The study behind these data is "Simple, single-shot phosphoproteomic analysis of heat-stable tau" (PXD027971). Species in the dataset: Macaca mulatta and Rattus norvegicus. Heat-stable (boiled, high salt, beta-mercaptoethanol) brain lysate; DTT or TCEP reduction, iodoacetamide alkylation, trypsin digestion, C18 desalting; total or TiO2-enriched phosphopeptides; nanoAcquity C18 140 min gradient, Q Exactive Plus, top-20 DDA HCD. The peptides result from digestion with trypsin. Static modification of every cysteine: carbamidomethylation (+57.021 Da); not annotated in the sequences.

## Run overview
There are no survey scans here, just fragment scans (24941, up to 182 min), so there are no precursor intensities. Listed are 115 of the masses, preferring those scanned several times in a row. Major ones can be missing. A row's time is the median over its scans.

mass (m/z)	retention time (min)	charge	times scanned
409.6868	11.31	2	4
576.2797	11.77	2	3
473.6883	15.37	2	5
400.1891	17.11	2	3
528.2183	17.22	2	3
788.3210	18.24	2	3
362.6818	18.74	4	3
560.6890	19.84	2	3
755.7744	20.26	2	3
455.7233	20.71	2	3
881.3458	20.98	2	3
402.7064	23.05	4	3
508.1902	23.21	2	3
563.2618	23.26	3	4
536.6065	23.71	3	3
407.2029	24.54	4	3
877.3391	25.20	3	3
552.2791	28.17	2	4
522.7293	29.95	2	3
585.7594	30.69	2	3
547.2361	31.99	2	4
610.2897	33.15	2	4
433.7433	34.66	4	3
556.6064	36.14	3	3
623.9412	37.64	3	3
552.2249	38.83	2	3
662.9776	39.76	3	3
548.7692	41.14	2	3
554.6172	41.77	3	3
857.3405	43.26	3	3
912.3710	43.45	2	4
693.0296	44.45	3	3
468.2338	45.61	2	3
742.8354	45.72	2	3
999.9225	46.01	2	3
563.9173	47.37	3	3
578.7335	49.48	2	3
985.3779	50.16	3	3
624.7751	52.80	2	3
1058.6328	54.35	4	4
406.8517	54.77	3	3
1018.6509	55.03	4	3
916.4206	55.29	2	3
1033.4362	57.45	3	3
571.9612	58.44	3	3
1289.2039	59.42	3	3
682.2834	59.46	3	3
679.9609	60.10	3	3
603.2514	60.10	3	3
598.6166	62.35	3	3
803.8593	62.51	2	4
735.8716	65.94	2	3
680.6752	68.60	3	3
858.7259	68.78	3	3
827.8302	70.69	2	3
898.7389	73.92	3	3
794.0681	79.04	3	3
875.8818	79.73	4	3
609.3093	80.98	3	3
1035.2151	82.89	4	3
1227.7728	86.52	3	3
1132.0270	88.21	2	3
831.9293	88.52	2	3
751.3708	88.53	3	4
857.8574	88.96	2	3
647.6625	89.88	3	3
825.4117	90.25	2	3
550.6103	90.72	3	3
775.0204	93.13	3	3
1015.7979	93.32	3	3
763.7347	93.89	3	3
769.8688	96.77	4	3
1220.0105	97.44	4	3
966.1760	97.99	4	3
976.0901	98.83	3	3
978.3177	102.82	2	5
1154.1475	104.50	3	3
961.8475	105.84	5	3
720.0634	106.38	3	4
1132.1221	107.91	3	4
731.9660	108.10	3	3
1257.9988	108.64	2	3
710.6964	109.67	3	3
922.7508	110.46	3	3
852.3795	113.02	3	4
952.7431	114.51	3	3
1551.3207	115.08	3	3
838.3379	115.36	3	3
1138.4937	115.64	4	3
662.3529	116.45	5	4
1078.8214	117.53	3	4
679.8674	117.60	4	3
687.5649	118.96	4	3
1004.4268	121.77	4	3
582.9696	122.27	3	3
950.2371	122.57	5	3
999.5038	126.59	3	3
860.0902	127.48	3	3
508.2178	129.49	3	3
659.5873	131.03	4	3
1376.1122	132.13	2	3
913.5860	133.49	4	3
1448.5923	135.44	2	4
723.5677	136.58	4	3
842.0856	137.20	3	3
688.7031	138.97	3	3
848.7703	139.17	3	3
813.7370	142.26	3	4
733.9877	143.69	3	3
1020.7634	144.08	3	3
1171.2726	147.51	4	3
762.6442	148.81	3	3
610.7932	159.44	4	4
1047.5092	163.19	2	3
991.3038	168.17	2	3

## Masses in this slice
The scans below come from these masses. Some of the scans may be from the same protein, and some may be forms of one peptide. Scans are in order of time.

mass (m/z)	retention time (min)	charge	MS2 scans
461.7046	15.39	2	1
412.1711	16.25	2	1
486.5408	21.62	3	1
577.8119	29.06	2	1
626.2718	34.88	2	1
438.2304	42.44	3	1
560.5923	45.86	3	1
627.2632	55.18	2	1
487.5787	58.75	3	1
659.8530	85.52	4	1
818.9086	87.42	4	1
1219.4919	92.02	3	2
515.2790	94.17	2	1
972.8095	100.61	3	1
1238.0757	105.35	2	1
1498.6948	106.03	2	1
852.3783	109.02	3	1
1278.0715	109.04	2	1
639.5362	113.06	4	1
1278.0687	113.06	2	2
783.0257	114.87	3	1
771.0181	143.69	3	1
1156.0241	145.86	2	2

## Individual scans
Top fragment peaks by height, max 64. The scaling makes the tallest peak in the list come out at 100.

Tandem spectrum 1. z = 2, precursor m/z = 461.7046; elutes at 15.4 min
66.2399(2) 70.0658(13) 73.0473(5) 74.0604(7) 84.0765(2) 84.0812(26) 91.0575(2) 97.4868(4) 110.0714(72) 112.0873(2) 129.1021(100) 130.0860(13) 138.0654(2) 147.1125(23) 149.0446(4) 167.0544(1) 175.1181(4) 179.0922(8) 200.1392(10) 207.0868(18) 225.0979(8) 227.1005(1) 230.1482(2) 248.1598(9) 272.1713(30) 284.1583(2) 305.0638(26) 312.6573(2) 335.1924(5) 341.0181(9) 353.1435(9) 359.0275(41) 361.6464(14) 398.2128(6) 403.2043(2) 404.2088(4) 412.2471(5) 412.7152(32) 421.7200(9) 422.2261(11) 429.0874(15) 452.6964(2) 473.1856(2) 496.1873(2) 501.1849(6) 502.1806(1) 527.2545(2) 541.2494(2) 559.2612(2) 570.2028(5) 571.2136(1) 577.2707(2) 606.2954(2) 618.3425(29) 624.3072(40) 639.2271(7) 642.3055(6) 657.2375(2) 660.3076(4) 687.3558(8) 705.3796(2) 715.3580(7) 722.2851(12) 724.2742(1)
Peaks accounted for:
70.0658,immonium P
74.0604,immonium T
84.0812,immonium K-NH3
110.0714,immonium H
129.1021,y1-H2O
130.0860,y1-NH3
147.1125,y1
207.0868,b2-H3PO4
230.1482,y2-H2O
248.1598,y2
284.1583,internal PVS
305.0638,b2
335.1924,y3
403.2043,b4-H3PO4
404.2088,y4-H2O
412.7152,p-H3PO4²⁺
422.2261,y4
452.6964,p-H2O²⁺
501.1849,b4
570.2028,b5-H2O
577.2707,b6-H3PO4
618.3425,y6
657.2375,b6-H2O
Best hit: HS(ph)PVSSTK - confident

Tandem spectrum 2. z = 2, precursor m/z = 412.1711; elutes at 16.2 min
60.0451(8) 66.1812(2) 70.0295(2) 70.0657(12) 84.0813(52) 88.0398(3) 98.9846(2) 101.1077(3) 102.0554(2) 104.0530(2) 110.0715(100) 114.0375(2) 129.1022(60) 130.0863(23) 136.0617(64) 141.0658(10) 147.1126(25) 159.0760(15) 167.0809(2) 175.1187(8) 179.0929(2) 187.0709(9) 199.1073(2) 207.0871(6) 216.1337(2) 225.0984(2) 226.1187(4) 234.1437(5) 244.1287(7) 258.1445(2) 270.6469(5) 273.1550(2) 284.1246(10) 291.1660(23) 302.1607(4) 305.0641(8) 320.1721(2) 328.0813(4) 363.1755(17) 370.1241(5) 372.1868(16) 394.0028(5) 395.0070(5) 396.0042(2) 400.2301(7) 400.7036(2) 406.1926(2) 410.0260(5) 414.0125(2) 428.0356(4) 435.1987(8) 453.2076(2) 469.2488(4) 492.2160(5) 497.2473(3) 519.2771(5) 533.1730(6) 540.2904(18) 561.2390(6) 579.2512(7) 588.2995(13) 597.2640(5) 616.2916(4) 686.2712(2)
Peaks accounted for:
60.0451,immonium S
84.0813,immonium K-NH3
88.0398,immonium D
101.1077,immonium K
110.0715,immonium H
129.1022,y1-H2O
130.0863,y1-NH3
147.1126,y1
207.0871,b2-H3PO4
216.1337,y2-H2O
234.1437,y2
273.1550,y3-H2O
291.1660,y3
305.0641,b2
320.1721,b3-H3PO4
406.1926,y4
435.1987,b4-H3PO4
492.2160,b5-H3PO4
519.2771,y5
533.1730,b4
579.2512,b6-H3PO4
588.2995,y6-H3PO4
686.2712,y6
Best hit: HS(ph)LDGSK - confident

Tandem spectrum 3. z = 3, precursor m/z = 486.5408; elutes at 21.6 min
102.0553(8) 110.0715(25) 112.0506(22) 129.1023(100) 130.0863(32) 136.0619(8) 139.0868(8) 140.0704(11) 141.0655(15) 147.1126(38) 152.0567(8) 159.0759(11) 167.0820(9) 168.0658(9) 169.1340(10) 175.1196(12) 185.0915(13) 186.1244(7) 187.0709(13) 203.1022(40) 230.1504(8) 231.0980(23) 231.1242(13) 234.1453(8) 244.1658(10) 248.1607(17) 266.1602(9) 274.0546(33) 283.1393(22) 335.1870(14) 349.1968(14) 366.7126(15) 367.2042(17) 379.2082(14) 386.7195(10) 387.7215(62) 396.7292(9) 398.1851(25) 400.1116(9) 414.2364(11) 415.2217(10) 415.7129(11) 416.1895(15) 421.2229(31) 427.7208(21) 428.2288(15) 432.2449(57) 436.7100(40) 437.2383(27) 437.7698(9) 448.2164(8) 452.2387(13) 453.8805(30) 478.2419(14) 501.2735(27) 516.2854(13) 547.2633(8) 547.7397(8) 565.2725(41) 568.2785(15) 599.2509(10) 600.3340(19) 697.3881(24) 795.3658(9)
Peaks accounted for:
102.0553,immonium E
110.0715,immonium H
129.1023,y1-H2O
130.0863,y1-NH3
147.1126,y1
167.0820,internal PS-H2O
185.0915,internal PS
203.1022,a2
230.1504,y2-H2O
231.0980,b2
248.1607,y2
266.1602,internal KH
283.1393,b5-H3PO4²⁺
349.1968,y7-H3PO4²⁺
398.1851,y7²⁺
414.2364,y4-H2O
415.2217,y4-NH3
432.2449,y4
453.8805,p-H3PO4³⁺
478.2419,b4-H2O
565.2725,b5-H3PO4
600.3340,y6-H3PO4
697.3881,y7-H3PO4
795.3658,y7
Best hit: TEKHS(ph)PVS(ph)PSTK - fairly confident

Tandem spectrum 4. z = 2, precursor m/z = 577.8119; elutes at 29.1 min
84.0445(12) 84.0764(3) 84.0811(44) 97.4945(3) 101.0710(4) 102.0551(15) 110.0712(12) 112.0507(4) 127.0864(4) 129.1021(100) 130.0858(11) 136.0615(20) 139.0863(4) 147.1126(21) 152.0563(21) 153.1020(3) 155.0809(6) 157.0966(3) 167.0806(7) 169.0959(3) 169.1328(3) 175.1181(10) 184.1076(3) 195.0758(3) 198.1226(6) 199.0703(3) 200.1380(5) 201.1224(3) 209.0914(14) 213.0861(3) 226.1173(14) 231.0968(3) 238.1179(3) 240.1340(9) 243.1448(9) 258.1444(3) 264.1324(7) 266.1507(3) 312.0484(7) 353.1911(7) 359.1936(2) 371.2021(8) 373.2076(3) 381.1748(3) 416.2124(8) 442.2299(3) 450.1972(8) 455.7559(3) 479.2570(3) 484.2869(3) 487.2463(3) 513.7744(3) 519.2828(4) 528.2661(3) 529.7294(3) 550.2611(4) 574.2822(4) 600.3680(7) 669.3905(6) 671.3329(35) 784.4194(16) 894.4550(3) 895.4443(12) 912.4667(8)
Peaks accounted for:
84.0445,immonium Q-NH3
84.0811,immonium K-NH3
101.0710,immonium Q
129.1021,y1-H2O
130.0858,y1-NH3
147.1126,y1
226.1173,b2-NH3
243.1448,b2
353.1911,b3-H2O
359.1936,y3
371.2021,b3
416.2124,y4
484.2869,b4
487.2463,y5
574.2822,y6
671.3329,y7
784.4194,y8
894.4550,y9-H2O
895.4443,y9-NH3
912.4667,y9
Best hit: NKQLPSAGPDK - confident

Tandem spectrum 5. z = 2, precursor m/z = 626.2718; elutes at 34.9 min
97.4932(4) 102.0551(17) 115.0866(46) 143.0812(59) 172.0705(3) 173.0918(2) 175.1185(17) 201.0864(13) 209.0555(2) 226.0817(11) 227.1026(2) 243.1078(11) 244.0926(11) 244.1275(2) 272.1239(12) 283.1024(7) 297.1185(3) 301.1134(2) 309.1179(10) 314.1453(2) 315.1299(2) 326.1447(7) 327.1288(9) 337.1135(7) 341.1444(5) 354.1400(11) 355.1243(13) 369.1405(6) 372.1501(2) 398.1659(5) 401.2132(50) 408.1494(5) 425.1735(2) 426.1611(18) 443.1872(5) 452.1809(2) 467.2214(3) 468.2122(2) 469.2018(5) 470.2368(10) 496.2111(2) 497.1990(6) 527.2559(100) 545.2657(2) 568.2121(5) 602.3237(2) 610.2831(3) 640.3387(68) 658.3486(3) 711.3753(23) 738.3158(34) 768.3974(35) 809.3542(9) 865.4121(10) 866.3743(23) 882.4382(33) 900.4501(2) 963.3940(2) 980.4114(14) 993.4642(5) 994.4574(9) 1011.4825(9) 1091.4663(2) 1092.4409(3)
Peaks accounted for:
102.0551,immonium E
115.0866,a2
143.0812,b2
172.0705,internal NG
173.0918,internal AE-CO
175.1185,y1
201.0864,internal AE
226.0817,internal EN-H2O
227.1026,internal PE
243.1078,internal NGA
244.0926,internal EN
244.1275,a3
272.1239,b3
283.1024,internal ENG-H2O
297.1185,internal AEN-H2O
301.1134,internal ENG
315.1299,internal AEN
369.1405,b4-NH3
372.1501,internal AENG
401.2132,y3
425.1735,b5-H2O
426.1611,b5-NH3
443.1872,b5
470.2368,y4-H3PO4
496.2111,b6-H2O
497.1990,b6-NH3
527.2559,y5-H3PO4
568.2121,y4
610.2831,b7-NH3
640.3387,y6-H3PO4
711.3753,y7-H3PO4
738.3158,y6
768.3974,y8-H3PO4
809.3542,y7
866.3743,y8
882.4382,y9-H3PO4
963.3940,y9-NH3
980.4114,y9
1011.4825,y10-H3PO4
1092.4409,y10-NH3
Best hit: AAENGALGS(ph)PER - confident

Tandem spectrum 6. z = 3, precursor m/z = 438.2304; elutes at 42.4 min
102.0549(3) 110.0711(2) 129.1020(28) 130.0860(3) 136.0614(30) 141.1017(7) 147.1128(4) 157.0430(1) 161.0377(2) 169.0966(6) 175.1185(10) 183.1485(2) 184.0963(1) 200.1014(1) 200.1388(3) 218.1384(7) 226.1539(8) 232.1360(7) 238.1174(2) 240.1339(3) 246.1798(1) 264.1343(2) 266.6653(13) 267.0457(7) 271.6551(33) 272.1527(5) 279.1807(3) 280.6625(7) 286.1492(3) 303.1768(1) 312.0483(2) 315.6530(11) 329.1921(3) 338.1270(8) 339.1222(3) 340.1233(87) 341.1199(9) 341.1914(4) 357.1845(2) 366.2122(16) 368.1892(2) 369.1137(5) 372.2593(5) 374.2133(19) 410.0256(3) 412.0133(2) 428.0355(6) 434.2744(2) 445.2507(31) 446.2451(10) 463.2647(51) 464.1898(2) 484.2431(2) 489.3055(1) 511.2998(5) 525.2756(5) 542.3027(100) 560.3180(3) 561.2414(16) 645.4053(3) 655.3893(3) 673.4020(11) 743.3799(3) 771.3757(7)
Peaks accounted for:
141.1017,internal PA-CO
169.0966,internal PA
175.1185,y1
200.1014,internal AQ
226.1539,b2
232.1360,b5-H3PO4²⁺
240.1339,internal PAA
271.6551,y5²⁺
279.1807,b3-H2O
280.6625,b6-H3PO4²⁺
286.1492,y2-NH3
303.1768,y2
357.1845,y3-NH3
366.2122,b4-H3PO4
368.1892,internal PAAQ
374.2133,y3
445.2507,y4
463.2647,b5-H3PO4
464.1898,b4
525.2756,y5-NH3
542.3027,y5
560.3180,b6-H3PO4
561.2414,b5
655.3893,y6
673.4020,b7-H3PO4
743.3799,a7
771.3757,b7
Best hit: KPAS(ph)PPLPAAQR - confident

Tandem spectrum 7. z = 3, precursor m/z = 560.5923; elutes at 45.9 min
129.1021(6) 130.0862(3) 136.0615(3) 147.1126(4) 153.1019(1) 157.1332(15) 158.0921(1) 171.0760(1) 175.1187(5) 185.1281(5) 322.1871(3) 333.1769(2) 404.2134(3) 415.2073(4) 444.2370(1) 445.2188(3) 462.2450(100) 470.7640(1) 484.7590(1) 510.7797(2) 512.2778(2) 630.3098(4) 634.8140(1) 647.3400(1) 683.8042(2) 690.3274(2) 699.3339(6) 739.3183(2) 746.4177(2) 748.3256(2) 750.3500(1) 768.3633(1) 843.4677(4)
Peaks accounted for:
129.1021,y1-H2O
130.0862,y1-NH3
147.1126,y1
157.1332,a2
185.1281,b2
333.1769,y3
404.2134,y4
484.7590,y9-H3PO4²⁺
630.3098,y6
634.8140,y12-H3PO4²⁺
683.8042,y12²⁺
699.3339,y7-H3PO4
739.3183,y13-H2O²⁺
748.3256,y13²⁺
Best hit: ALENGELRS(ph)PEAGEK - confident

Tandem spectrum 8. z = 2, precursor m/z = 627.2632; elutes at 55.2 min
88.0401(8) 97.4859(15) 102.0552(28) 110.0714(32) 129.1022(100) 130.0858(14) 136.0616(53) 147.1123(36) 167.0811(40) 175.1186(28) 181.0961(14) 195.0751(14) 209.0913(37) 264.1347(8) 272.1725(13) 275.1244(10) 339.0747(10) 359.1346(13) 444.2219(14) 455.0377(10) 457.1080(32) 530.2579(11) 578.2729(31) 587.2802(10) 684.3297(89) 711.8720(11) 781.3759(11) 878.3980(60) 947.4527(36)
Peaks accounted for:
102.0552,immonium E
175.1186,y1
181.0961,a2
209.0913,b2
530.2579,y4
578.2729,p-H3PO4²⁺
587.2802,y5
684.3297,y6
781.3759,y7
947.4527,y9-H3PO4
Best hit: (pyro)-QPPS(ph)PPGPEER - confident

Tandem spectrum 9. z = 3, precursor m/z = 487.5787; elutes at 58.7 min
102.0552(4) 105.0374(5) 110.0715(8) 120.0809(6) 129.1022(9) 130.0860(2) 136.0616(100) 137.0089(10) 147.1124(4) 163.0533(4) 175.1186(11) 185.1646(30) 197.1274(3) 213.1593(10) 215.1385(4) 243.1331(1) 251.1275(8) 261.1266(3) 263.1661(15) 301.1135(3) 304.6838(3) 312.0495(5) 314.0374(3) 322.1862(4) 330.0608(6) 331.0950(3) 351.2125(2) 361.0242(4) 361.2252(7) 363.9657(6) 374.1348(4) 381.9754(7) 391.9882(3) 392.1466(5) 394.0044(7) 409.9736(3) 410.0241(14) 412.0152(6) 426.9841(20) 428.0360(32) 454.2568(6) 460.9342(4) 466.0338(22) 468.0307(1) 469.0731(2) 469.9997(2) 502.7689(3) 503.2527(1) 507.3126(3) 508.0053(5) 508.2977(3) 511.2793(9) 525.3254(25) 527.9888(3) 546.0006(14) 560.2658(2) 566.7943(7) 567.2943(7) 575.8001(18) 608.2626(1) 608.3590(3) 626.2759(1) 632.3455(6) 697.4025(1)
Peaks accounted for:
102.0552,immonium E
175.1186,y1
185.1646,a2
213.1593,b2
263.1661,y4²⁺
301.1135,internal ENG
304.6838,y5-H3PO4²⁺
351.2125,internal PPR
361.2252,y6-H3PO4²⁺
454.2568,y8-H3PO4²⁺
507.3126,y4-H2O
508.2977,y4-NH3
511.2793,y9-H3PO4²⁺
525.3254,y4
560.2658,y9²⁺
575.8001,y10-H3PO4²⁺
608.3590,y5-H3PO4
632.3455,y11-H3PO4²⁺
Best hit: VLENGELT(ph)PPRR - confident

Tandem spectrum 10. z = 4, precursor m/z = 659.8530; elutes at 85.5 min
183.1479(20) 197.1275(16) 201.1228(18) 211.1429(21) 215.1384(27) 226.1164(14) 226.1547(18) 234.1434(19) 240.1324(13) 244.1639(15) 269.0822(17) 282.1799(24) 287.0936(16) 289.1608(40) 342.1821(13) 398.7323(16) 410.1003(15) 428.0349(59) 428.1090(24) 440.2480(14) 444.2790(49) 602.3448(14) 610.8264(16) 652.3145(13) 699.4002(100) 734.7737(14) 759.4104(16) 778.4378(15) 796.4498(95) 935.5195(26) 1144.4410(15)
Peaks accounted for:
183.1479,internal PL-CO
201.1228,internal LS
211.1429,internal PL
226.1547,internal KP
234.1434,y2
282.1799,internal PLA
342.1821,b3
398.7323,y8²⁺
440.2480,y9-H3PO4²⁺
444.2790,y4
602.3448,y6
699.4002,y7
759.4104,y15-H3PO4²⁺
778.4378,y8-H2O
796.4498,y8
935.5195,y19-H3PO4²⁺
Best hit: MPLAQKPALAPKPTSQT(ph)PPASPLSK - leaning; MPLAQKPALAPKPTS(ph)QTPPASPLSK - doubtful
Same sequence; the site is what is uncertain.

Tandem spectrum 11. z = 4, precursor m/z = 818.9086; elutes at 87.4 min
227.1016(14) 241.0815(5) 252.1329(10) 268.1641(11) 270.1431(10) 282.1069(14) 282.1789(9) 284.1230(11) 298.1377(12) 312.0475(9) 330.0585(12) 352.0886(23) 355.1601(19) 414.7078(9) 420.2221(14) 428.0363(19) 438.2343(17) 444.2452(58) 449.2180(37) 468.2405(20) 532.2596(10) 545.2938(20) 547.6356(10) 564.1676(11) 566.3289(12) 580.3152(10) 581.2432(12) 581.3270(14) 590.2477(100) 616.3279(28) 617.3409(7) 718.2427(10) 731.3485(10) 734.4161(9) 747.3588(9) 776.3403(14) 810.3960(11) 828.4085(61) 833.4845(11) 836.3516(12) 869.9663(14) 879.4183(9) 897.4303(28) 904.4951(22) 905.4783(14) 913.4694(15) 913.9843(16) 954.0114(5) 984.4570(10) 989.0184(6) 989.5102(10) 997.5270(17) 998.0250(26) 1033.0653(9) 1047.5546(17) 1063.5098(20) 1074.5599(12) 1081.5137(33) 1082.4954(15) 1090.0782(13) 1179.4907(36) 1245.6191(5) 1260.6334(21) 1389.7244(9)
Peaks accounted for: -
Best hit: unassigned

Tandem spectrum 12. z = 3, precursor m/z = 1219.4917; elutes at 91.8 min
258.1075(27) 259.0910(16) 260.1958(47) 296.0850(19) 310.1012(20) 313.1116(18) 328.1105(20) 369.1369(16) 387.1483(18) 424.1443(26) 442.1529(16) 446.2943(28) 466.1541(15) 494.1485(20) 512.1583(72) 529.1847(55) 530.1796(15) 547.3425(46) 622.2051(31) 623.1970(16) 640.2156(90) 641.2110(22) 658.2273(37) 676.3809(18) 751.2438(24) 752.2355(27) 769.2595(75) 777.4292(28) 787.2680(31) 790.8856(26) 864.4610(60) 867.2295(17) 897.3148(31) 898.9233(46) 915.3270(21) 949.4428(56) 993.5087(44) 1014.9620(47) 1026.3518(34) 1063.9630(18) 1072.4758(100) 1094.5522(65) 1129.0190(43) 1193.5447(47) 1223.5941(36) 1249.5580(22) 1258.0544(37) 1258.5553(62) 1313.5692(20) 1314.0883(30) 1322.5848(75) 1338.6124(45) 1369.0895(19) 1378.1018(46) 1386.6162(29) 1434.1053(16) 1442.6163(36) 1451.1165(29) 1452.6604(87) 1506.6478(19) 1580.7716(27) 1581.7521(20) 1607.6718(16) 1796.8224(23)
Peaks accounted for:
258.1075,internal QE
259.0910,internal EE
260.1958,y2
328.1105,b3-H2O
369.1369,internal EQE-H2O
387.1483,internal EQE
446.2943,y4
530.1796,b5-H3PO4
547.3425,y5
658.2273,b6-H3PO4
676.3809,y6
777.4292,y7
787.2680,b7-H3PO4
790.8856,y14²⁺
864.4610,y8
867.2295,b7-H2O
898.9233,y16²⁺
915.3270,b8-H3PO4
949.4428,y17²⁺
993.5087,y9
1014.9620,y18²⁺
1063.9630,y19-NH3²⁺
1072.4758,y19²⁺
1094.5522,y10
1129.0190,y20²⁺
1193.5447,y21²⁺
1223.5941,y11
1249.5580,y22-NH3²⁺
1258.0544,y22²⁺
1258.5553,y22²⁺ isotope
1313.5692,y23-H2O²⁺
1314.0883,y23-NH3²⁺
1322.5848,y23²⁺
1338.6124,y12
1378.1018,y24-NH3²⁺
1386.6162,y24²⁺
1442.6163,y25-NH3²⁺
1451.1165,y25²⁺
1452.6604,y13
1506.6478,y26-NH3²⁺
1580.7716,y14
1796.8224,y16
Best hit: ESES(ph)DQEQEEEIDMTSEKNDETESTETSVLK - tentative; ES(ph)ESDQEQEEEIDMTSEKNDETESTETSVLK - tentative
Same sequence; the site is what is uncertain.

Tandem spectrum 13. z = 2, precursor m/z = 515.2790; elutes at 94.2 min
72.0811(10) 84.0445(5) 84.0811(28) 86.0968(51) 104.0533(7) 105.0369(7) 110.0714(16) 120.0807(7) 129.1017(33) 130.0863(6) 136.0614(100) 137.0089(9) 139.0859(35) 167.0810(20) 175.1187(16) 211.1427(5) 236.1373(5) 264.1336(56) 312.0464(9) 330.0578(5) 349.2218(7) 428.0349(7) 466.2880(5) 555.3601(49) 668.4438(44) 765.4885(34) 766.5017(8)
Peaks accounted for:
72.0811,immonium V
86.0968,immonium L/I
167.0810,b2-H3PO4
175.1187,y1
211.1427,internal PL
264.1336,b3-H3PO4
466.2880,p-H3PO4²⁺
555.3601,y5
668.4438,y6
765.4885,y7
Best hit: S(ph)PPLPAVIR - fairly confident

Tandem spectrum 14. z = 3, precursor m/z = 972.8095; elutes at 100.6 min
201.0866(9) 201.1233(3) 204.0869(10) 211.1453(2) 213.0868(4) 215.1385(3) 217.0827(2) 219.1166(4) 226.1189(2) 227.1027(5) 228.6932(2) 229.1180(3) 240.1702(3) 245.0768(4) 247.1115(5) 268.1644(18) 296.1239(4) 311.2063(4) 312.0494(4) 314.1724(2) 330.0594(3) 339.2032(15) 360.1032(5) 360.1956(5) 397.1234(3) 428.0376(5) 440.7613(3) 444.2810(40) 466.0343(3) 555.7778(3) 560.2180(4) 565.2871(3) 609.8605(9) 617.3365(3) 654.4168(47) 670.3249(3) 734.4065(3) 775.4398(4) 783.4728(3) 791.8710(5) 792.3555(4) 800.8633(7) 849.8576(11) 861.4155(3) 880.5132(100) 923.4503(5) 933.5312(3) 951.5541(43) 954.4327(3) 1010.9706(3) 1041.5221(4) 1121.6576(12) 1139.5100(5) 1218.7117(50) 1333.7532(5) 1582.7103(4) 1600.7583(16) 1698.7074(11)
Peaks accounted for:
201.0866,b2
201.1233,internal SL
211.1453,internal PL
213.0868,internal DP
217.0827,internal SE
227.1027,internal PE
229.1180,internal LD
245.0768,internal DE
268.1644,internal PGL
314.1724,b3
339.2032,internal PGLA
360.1032,internal DED
440.7613,y8²⁺
444.2810,y4
609.8605,y12²⁺
654.4168,y6
783.4728,y7
792.3555,b14²⁺
800.8633,b15-H3PO4²⁺
849.8576,b15²⁺
880.5132,y8
933.5312,y9-H2O
951.5541,y9
1041.5221,b10-H3PO4
1121.6576,y11
1139.5100,b10
1218.7117,y12
1333.7532,y13
1600.7583,b15-H3PO4
1698.7074,b15
Best hit: AELKKGS(ph)SEESLDEDPGLAPEPLPTVK - tentative; AELKKGSS(ph)EESLDEDPGLAPEPLPTVK - tentative; AELKKGSSEES(ph)LDEDPGLAPEPLPTVK - doubtful
Same sequence; the site is what is uncertain.

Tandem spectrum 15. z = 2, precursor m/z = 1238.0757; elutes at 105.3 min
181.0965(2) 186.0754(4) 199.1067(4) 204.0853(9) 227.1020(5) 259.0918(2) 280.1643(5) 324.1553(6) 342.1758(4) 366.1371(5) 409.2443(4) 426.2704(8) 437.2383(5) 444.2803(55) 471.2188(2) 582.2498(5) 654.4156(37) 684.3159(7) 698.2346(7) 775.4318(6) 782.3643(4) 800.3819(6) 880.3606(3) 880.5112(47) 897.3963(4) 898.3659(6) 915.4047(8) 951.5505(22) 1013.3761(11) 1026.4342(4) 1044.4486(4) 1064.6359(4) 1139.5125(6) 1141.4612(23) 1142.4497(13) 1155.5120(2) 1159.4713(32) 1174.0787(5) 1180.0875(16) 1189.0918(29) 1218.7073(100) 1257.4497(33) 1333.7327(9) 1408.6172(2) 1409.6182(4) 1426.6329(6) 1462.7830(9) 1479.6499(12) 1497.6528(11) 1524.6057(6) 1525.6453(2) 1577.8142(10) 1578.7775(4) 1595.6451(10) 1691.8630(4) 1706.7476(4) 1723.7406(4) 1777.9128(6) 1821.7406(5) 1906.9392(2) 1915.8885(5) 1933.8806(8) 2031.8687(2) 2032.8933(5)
Peaks accounted for:
181.0965,internal PT-H2O
199.1067,internal PT
227.1020,internal PE
259.0918,internal EE
324.1553,internal PEP
342.1758,b4-H3PO4
409.2443,internal PLPT
426.2704,y4-H2O
437.2383,internal PEPL
444.2803,y4
471.2188,b5-H3PO4
654.4156,y6
698.2346,b6
800.3819,b8-H3PO4
880.5112,y8
898.3659,b8
915.4047,b9-H3PO4
951.5505,y9
1013.3761,b9
1044.4486,b10-H3PO4
1064.6359,y10
1159.4713,b11-H3PO4
1189.0918,p-H3PO4²⁺
1218.7073,y12
1257.4497,b11
1333.7327,y13
1426.6329,b14-H3PO4
1462.7830,y14
1497.6528,b15-H3PO4
1524.6057,b14
1577.8142,y15
1595.6451,b15
1723.7406,b17-H3PO4
1777.9128,y17
1821.7406,b17
1906.9392,y18
1933.8806,b19-H3PO4
2031.8687,b19
Best hit: KGSS(ph)EESLDEDPGLAPEPLPTVK - leaning; KGS(ph)SEESLDEDPGLAPEPLPTVK - doubtful
Same sequence; the site is what is uncertain.

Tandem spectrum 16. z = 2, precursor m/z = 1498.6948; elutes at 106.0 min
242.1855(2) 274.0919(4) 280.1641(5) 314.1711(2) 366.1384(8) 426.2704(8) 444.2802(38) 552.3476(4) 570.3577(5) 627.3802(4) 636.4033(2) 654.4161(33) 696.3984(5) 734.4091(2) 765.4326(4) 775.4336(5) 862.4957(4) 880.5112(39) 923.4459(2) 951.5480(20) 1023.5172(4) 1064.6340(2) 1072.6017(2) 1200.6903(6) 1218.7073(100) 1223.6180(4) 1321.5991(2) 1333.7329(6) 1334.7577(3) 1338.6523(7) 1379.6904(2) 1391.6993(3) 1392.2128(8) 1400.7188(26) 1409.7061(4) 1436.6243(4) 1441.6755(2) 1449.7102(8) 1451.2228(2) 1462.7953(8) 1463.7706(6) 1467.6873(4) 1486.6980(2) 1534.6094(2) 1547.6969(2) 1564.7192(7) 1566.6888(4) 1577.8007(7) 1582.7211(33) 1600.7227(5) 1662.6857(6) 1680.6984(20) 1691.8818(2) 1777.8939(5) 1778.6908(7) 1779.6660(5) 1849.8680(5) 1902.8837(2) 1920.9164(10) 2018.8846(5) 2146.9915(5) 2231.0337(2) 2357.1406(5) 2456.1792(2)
Peaks accounted for:
242.1855,internal LK
314.1711,b3
426.2704,y4-H2O
444.2802,y4
552.3476,b5-H2O
570.3577,b5
627.3802,b6
636.4033,y6-H2O
654.4161,y6
696.3984,b7-H3PO4
862.4957,y8-H2O
880.5112,y8
951.5480,y9
1064.6340,y10
1200.6903,y12-H2O
1218.7073,y12
1321.5991,b12-H3PO4
1333.7329,y13
1436.6243,b13-H3PO4
1449.7102,p-H3PO4²⁺
1534.6094,b13
1577.8007,y15
1680.6984,b15-H3PO4
2018.8846,b19-H3PO4
Best hit: AELKKGS(ph)S(ph)EESLDEDPGLAPEPLPTVK - leaning; AELKKGS(ph)SEES(ph)LDEDPGLAPEPLPTVK - doubtful; AELKKGSS(ph)EES(ph)LDEDPGLAPEPLPTVK - doubtful
Same sequence; the site is what is uncertain.

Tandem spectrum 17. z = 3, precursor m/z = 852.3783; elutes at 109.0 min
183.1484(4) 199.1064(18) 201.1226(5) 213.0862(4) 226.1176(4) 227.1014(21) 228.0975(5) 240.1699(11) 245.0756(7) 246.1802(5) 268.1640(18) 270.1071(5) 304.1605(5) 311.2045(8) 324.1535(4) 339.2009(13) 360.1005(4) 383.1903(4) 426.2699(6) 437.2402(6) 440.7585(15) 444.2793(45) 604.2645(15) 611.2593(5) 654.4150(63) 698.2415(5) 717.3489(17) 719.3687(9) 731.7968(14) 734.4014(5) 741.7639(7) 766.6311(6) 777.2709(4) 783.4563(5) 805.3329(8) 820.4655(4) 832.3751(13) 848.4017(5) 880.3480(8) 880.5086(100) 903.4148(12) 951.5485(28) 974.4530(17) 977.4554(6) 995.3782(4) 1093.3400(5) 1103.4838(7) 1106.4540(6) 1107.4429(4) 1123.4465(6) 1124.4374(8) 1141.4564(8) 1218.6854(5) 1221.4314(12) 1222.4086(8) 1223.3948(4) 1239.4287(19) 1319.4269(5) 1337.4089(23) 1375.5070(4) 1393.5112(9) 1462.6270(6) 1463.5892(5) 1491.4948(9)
Peaks accounted for:
199.1064,internal PT
201.1226,internal TV
213.0862,internal DP
227.1014,internal PE
245.0756,internal DE
246.1802,y2
268.1640,internal PGL
270.1071,internal DPG
324.1535,internal PEP
339.2009,internal PGLA
360.1005,internal DED
383.1903,internal DPGL
426.2699,y4-H2O
437.2402,internal PEPL
440.7585,y8²⁺
444.2793,y4
654.4150,y6
698.2415,b6
783.4563,y7
880.3480,b8-H3PO4
880.5086,y8
951.5485,y9
1093.3400,b9
1239.4287,b11-H3PO4
1337.4089,b11
1393.5112,b13-H3PO4
1491.4948,b13
Best hit: KGSS(ph)EES(ph)LDEDPGLAPEPLPTVK - tentative; KGS(ph)SEES(ph)LDEDPGLAPEPLPTVK - tentative; KGS(ph)S(ph)EESLDEDPGLAPEPLPTVK - doubtful
Same sequence; the site is what is uncertain.

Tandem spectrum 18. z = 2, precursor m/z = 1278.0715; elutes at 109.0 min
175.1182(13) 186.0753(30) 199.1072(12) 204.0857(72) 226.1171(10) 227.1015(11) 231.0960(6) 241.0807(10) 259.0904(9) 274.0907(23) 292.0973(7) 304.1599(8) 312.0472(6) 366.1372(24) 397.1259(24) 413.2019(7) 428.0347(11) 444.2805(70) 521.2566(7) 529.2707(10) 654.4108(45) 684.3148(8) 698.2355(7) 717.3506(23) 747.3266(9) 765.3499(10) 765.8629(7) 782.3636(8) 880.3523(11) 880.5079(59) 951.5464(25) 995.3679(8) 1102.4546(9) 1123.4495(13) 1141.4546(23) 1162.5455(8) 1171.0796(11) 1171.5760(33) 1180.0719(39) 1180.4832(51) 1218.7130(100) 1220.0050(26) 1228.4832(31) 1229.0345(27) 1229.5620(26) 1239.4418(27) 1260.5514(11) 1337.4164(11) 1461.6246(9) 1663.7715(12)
Peaks accounted for:
444.2805,y4
654.4108,y6
698.2355,b6
880.3523,b8-H3PO4
880.5079,y8
951.5464,y9
995.3679,b9-H3PO4
1218.7130,y12
1239.4418,b11-H3PO4
1337.4164,b11
Best hit: KGSS(ph)EES(ph)LDEDPGLAPEPLPTVK - tentative; KGS(ph)SEES(ph)LDEDPGLAPEPLPTVK - tentative; KGS(ph)S(ph)EESLDEDPGLAPEPLPTVK - doubtful
Same sequence; the site is what is uncertain.

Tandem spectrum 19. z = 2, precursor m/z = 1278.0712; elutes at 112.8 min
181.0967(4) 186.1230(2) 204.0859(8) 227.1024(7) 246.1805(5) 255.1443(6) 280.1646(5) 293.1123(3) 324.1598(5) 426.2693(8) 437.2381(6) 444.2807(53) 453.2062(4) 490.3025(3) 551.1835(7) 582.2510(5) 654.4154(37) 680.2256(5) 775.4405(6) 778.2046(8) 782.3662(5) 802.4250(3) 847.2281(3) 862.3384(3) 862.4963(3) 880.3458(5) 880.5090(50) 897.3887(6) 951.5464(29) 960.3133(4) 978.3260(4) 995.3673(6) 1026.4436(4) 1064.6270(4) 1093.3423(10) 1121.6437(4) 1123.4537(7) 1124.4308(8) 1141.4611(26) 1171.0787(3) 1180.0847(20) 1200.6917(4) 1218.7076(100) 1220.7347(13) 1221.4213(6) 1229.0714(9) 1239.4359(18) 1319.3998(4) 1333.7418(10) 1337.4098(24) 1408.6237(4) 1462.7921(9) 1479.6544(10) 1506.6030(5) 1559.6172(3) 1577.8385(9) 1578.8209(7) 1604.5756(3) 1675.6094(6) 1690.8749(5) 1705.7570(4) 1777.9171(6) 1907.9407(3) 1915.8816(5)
Peaks accounted for:
186.1230,b2
227.1024,internal PE
246.1805,y2
255.1443,b3-H3PO4
426.2693,y4-H2O
437.2381,internal PEPL
444.2807,y4
551.1835,b5-H3PO4
654.4154,y6
680.2256,b6-H3PO4
778.2046,b6
847.2281,b7-H2O
862.4963,y8-H2O
880.3458,b8-H3PO4
880.5090,y8
951.5464,y9
960.3133,b8-H2O
978.3260,b8
995.3673,b9-H3PO4
1064.6270,y10
1093.3423,b9
1121.6437,y11
1200.6917,y12-H2O
1218.7076,y12
1229.0714,p-H3PO4²⁺
1239.4359,b11-H3PO4
1319.3998,b11-H2O
1333.7418,y13
1337.4098,b11
1462.7921,y14
1506.6030,b14-H3PO4
1604.5756,b14
1675.6094,b15
1690.8749,y16
1777.9171,y17
Best hit: KGS(ph)S(ph)EESLDEDPGLAPEPLPTVK - fairly confident

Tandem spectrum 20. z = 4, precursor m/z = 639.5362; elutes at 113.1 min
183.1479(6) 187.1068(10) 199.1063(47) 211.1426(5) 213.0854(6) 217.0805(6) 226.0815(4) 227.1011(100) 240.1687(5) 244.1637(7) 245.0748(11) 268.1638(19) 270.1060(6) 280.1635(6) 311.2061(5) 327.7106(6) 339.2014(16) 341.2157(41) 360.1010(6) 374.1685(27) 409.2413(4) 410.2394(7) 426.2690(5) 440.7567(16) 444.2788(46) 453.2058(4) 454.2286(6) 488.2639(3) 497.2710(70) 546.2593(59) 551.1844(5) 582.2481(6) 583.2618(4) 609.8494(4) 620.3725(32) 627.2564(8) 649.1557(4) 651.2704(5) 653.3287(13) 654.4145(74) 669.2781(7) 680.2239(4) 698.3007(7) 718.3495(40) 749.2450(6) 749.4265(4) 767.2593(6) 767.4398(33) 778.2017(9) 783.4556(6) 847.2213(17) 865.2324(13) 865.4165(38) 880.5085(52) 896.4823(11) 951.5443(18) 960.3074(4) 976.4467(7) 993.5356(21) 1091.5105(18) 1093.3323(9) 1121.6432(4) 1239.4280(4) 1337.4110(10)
Same neutral mass as scan 19, in a different charge state and at about the same time. Shared peaks include that scan's b6, b9, b11, y4, y6, y8, y9 and y11.
Peaks accounted for:
268.1638,internal PGL
270.1060,internal DPG
327.7106,y6²⁺
339.2014,internal PGLA
360.1010,internal DED
409.2413,internal PLPT
426.2690,y4-H2O
440.7567,y8²⁺
444.2788,y4
551.1844,b5-H3PO4
609.8494,y12²⁺
649.1557,b5
654.4145,y6
680.2239,b6-H3PO4
767.2593,b7-H3PO4
778.2017,b6
783.4556,y7
847.2213,b7-H2O
865.2324,b7
880.5085,y8
951.5443,y9
960.3074,b8-H2O
1093.3323,b9
1121.6432,y11
1239.4280,b11-H3PO4
1337.4110,b11
Best hit: KGS(ph)S(ph)EESLDEDPGLAPEPLPTVK - confident

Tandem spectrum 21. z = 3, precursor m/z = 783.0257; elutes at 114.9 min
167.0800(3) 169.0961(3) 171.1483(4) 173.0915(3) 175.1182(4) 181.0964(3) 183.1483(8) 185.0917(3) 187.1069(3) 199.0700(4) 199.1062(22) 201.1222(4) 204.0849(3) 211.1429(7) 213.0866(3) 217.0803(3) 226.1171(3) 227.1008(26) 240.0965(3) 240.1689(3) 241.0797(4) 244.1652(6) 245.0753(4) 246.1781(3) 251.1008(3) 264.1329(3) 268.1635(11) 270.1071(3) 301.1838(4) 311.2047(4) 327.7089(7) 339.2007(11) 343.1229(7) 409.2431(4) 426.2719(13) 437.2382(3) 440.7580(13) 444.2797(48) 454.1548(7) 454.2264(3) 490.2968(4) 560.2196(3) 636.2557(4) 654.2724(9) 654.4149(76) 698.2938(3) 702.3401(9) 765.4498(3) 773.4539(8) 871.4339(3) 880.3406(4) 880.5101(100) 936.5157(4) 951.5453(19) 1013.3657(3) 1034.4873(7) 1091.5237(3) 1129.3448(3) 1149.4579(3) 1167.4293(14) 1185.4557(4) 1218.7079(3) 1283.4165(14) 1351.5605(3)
Peaks accounted for:
169.0961,internal AP
181.0964,internal PT-H2O
183.1483,internal PL-CO
185.0917,internal DP-CO
199.0700,internal SE-H2O
199.1062,internal PT
201.1222,internal TV
211.1429,internal PL
213.0866,internal DP
217.0803,internal SE
227.1008,internal PE
245.0753,internal DE
246.1781,y2
268.1635,internal PGL
270.1071,internal DPG
327.7089,y6²⁺
339.2007,internal PGLA
343.1229,b4-H2O
409.2431,internal PLPT
426.2719,y4-H2O
437.2382,internal PEPL
440.7580,y8²⁺
444.2797,y4
654.4149,y6
765.4498,y7-H2O
880.5101,y8
951.5453,y9
1129.3448,b10
1185.4557,b12-H3PO4
1218.7079,y12
1283.4165,b12
Best hit: GSSEES(ph)LDEDPGLAPEPLPTVK - tentative; GSS(ph)EESLDEDPGLAPEPLPTVK - doubtful; GS(ph)SEESLDEDPGLAPEPLPTVK - doubtful
Same sequence; the site is what is uncertain.

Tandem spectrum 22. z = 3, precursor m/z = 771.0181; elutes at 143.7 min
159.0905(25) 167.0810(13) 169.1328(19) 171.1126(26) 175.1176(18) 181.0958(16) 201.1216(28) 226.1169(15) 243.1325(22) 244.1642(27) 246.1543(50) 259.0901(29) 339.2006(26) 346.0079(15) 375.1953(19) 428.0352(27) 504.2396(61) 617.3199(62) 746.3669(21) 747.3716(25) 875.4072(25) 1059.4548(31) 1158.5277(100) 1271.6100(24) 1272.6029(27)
Peaks accounted for:
159.0905,immonium W
171.1126,b2
175.1176,y1
243.1325,internal EI
246.1543,y2
259.0901,internal EE
375.1953,y3
504.2396,y4
617.3199,y5
746.3669,y6
875.4072,y7
1059.4548,y9-H3PO4
1158.5277,y10-H3PO4
1271.6100,y11-H3PO4
1272.6029,y11-H3PO4 isotope
Best hit: GLVEEEWVIVS(ph)DEEIEEAR - confident

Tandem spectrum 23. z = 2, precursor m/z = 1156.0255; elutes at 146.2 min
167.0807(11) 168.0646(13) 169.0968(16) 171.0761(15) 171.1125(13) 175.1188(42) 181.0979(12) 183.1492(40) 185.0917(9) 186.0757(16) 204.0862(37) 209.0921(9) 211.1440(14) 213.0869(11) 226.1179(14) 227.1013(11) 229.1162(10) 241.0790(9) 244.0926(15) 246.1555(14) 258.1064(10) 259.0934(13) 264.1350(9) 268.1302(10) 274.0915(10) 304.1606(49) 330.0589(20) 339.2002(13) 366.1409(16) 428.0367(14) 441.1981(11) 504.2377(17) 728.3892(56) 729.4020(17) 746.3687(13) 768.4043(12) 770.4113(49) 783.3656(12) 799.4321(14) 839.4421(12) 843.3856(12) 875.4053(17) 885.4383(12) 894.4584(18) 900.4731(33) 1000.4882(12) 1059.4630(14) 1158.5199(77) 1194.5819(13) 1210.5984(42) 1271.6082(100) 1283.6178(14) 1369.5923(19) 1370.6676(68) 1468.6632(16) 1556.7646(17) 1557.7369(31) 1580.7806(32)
Same neutral mass as scan 22, in a different charge state, but 3 min later. Shared peaks include scan 22's b2, y1, y2, y4, y6 and y7.
Peaks accounted for:
171.1125,b2
175.1188,y1
246.1555,y2
504.2377,y4
746.3687,y6
843.3856,b7
875.4053,y7
1059.4630,y9-H3PO4
1158.5199,y10-H3PO4
1271.6082,y11-H3PO4
1369.5923,y11
1370.6676,y12-H3PO4
1468.6632,y12
1556.7646,y13-H3PO4
Best hit: GLVEEEWVIVS(ph)DEEIEEAR - confident

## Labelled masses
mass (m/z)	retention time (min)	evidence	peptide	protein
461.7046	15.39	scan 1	HS(ph)PVSSTK	ANK2
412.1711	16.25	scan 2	HS(ph)LDGSK	CRACD
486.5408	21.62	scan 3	TEKHS(ph)PVS(ph)PSTK	ANK2
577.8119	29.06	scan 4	NKQLPSAGPDK	ENSA
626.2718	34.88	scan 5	AAENGALGS(ph)PER	LMTK3
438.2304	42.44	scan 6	KPAS(ph)PPLPAAQR	CRACD
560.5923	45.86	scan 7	ALENGELRS(ph)PEAGEK	LMTK3
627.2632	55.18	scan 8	(pyro)-QPPS(ph)PPGPEER	CRACD
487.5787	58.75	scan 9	VLENGELT(ph)PPRR	LMTK3
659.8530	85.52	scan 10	MPLAQKPALAPKPTSQT(ph)PPASPLSK (site uncertain)	CRACD
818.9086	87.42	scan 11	unknown	-
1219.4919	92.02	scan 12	ESES(ph)DQEQEEEIDMTSEKNDETESTETSVLK (site uncertain)	ANK2
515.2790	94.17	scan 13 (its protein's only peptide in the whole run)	S(ph)PPLPAVIR	MORC2 (rests on one peptide)
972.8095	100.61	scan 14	AELKKGS(ph)SEESLDEDPGLAPEPLPTVK (site uncertain)	ANK2
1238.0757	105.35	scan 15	KGSS(ph)EESLDEDPGLAPEPLPTVK (site uncertain)	ANK2
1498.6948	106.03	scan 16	AELKKGS(ph)S(ph)EESLDEDPGLAPEPLPTVK (site uncertain)	ANK2
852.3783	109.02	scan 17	KGSS(ph)EES(ph)LDEDPGLAPEPLPTVK (site uncertain)	ANK2
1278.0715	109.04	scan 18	KGSS(ph)EES(ph)LDEDPGLAPEPLPTVK (site uncertain)	ANK2
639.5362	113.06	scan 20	KGS(ph)S(ph)EESLDEDPGLAPEPLPTVK	ANK2
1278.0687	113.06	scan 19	KGS(ph)S(ph)EESLDEDPGLAPEPLPTVK	ANK2
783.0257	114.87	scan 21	GSSEES(ph)LDEDPGLAPEPLPTVK (site uncertain)	ANK2
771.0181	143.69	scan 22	GLVEEEWVIVS(ph)DEEIEEAR	ANK2
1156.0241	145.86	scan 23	GLVEEEWVIVS(ph)DEEIEEAR	ANK2

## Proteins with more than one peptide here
- Scans 1, 3, 12, 14, 15, 16, 17, 18, 19, 20, 21, 22 and 23: 7 peptides of Ankyrin 2 (ANK2, F7H4E8). These scans cover residues 1473-1503, 1601-1619, 1722-1748, 1871-1882 and 1886-1893 of its 4045 residues.
- Scans 2, 6, 8 and 10: 4 peptides of Capping protein inhibiting regulator of actin dynamics (CRACD, A0A1D5R6L4). These scans cover residues 962-986, 1021-1031, 1046-1057 and 1078-1084 of its 1240 residues.
- Scans 5, 7 and 9: 3 peptides of non-specific serine/threonine protein kinase (LMTK3, F6ZF93). These scans cover residues 972-983, 987-998 and 1002-1016 of its 1489 residues.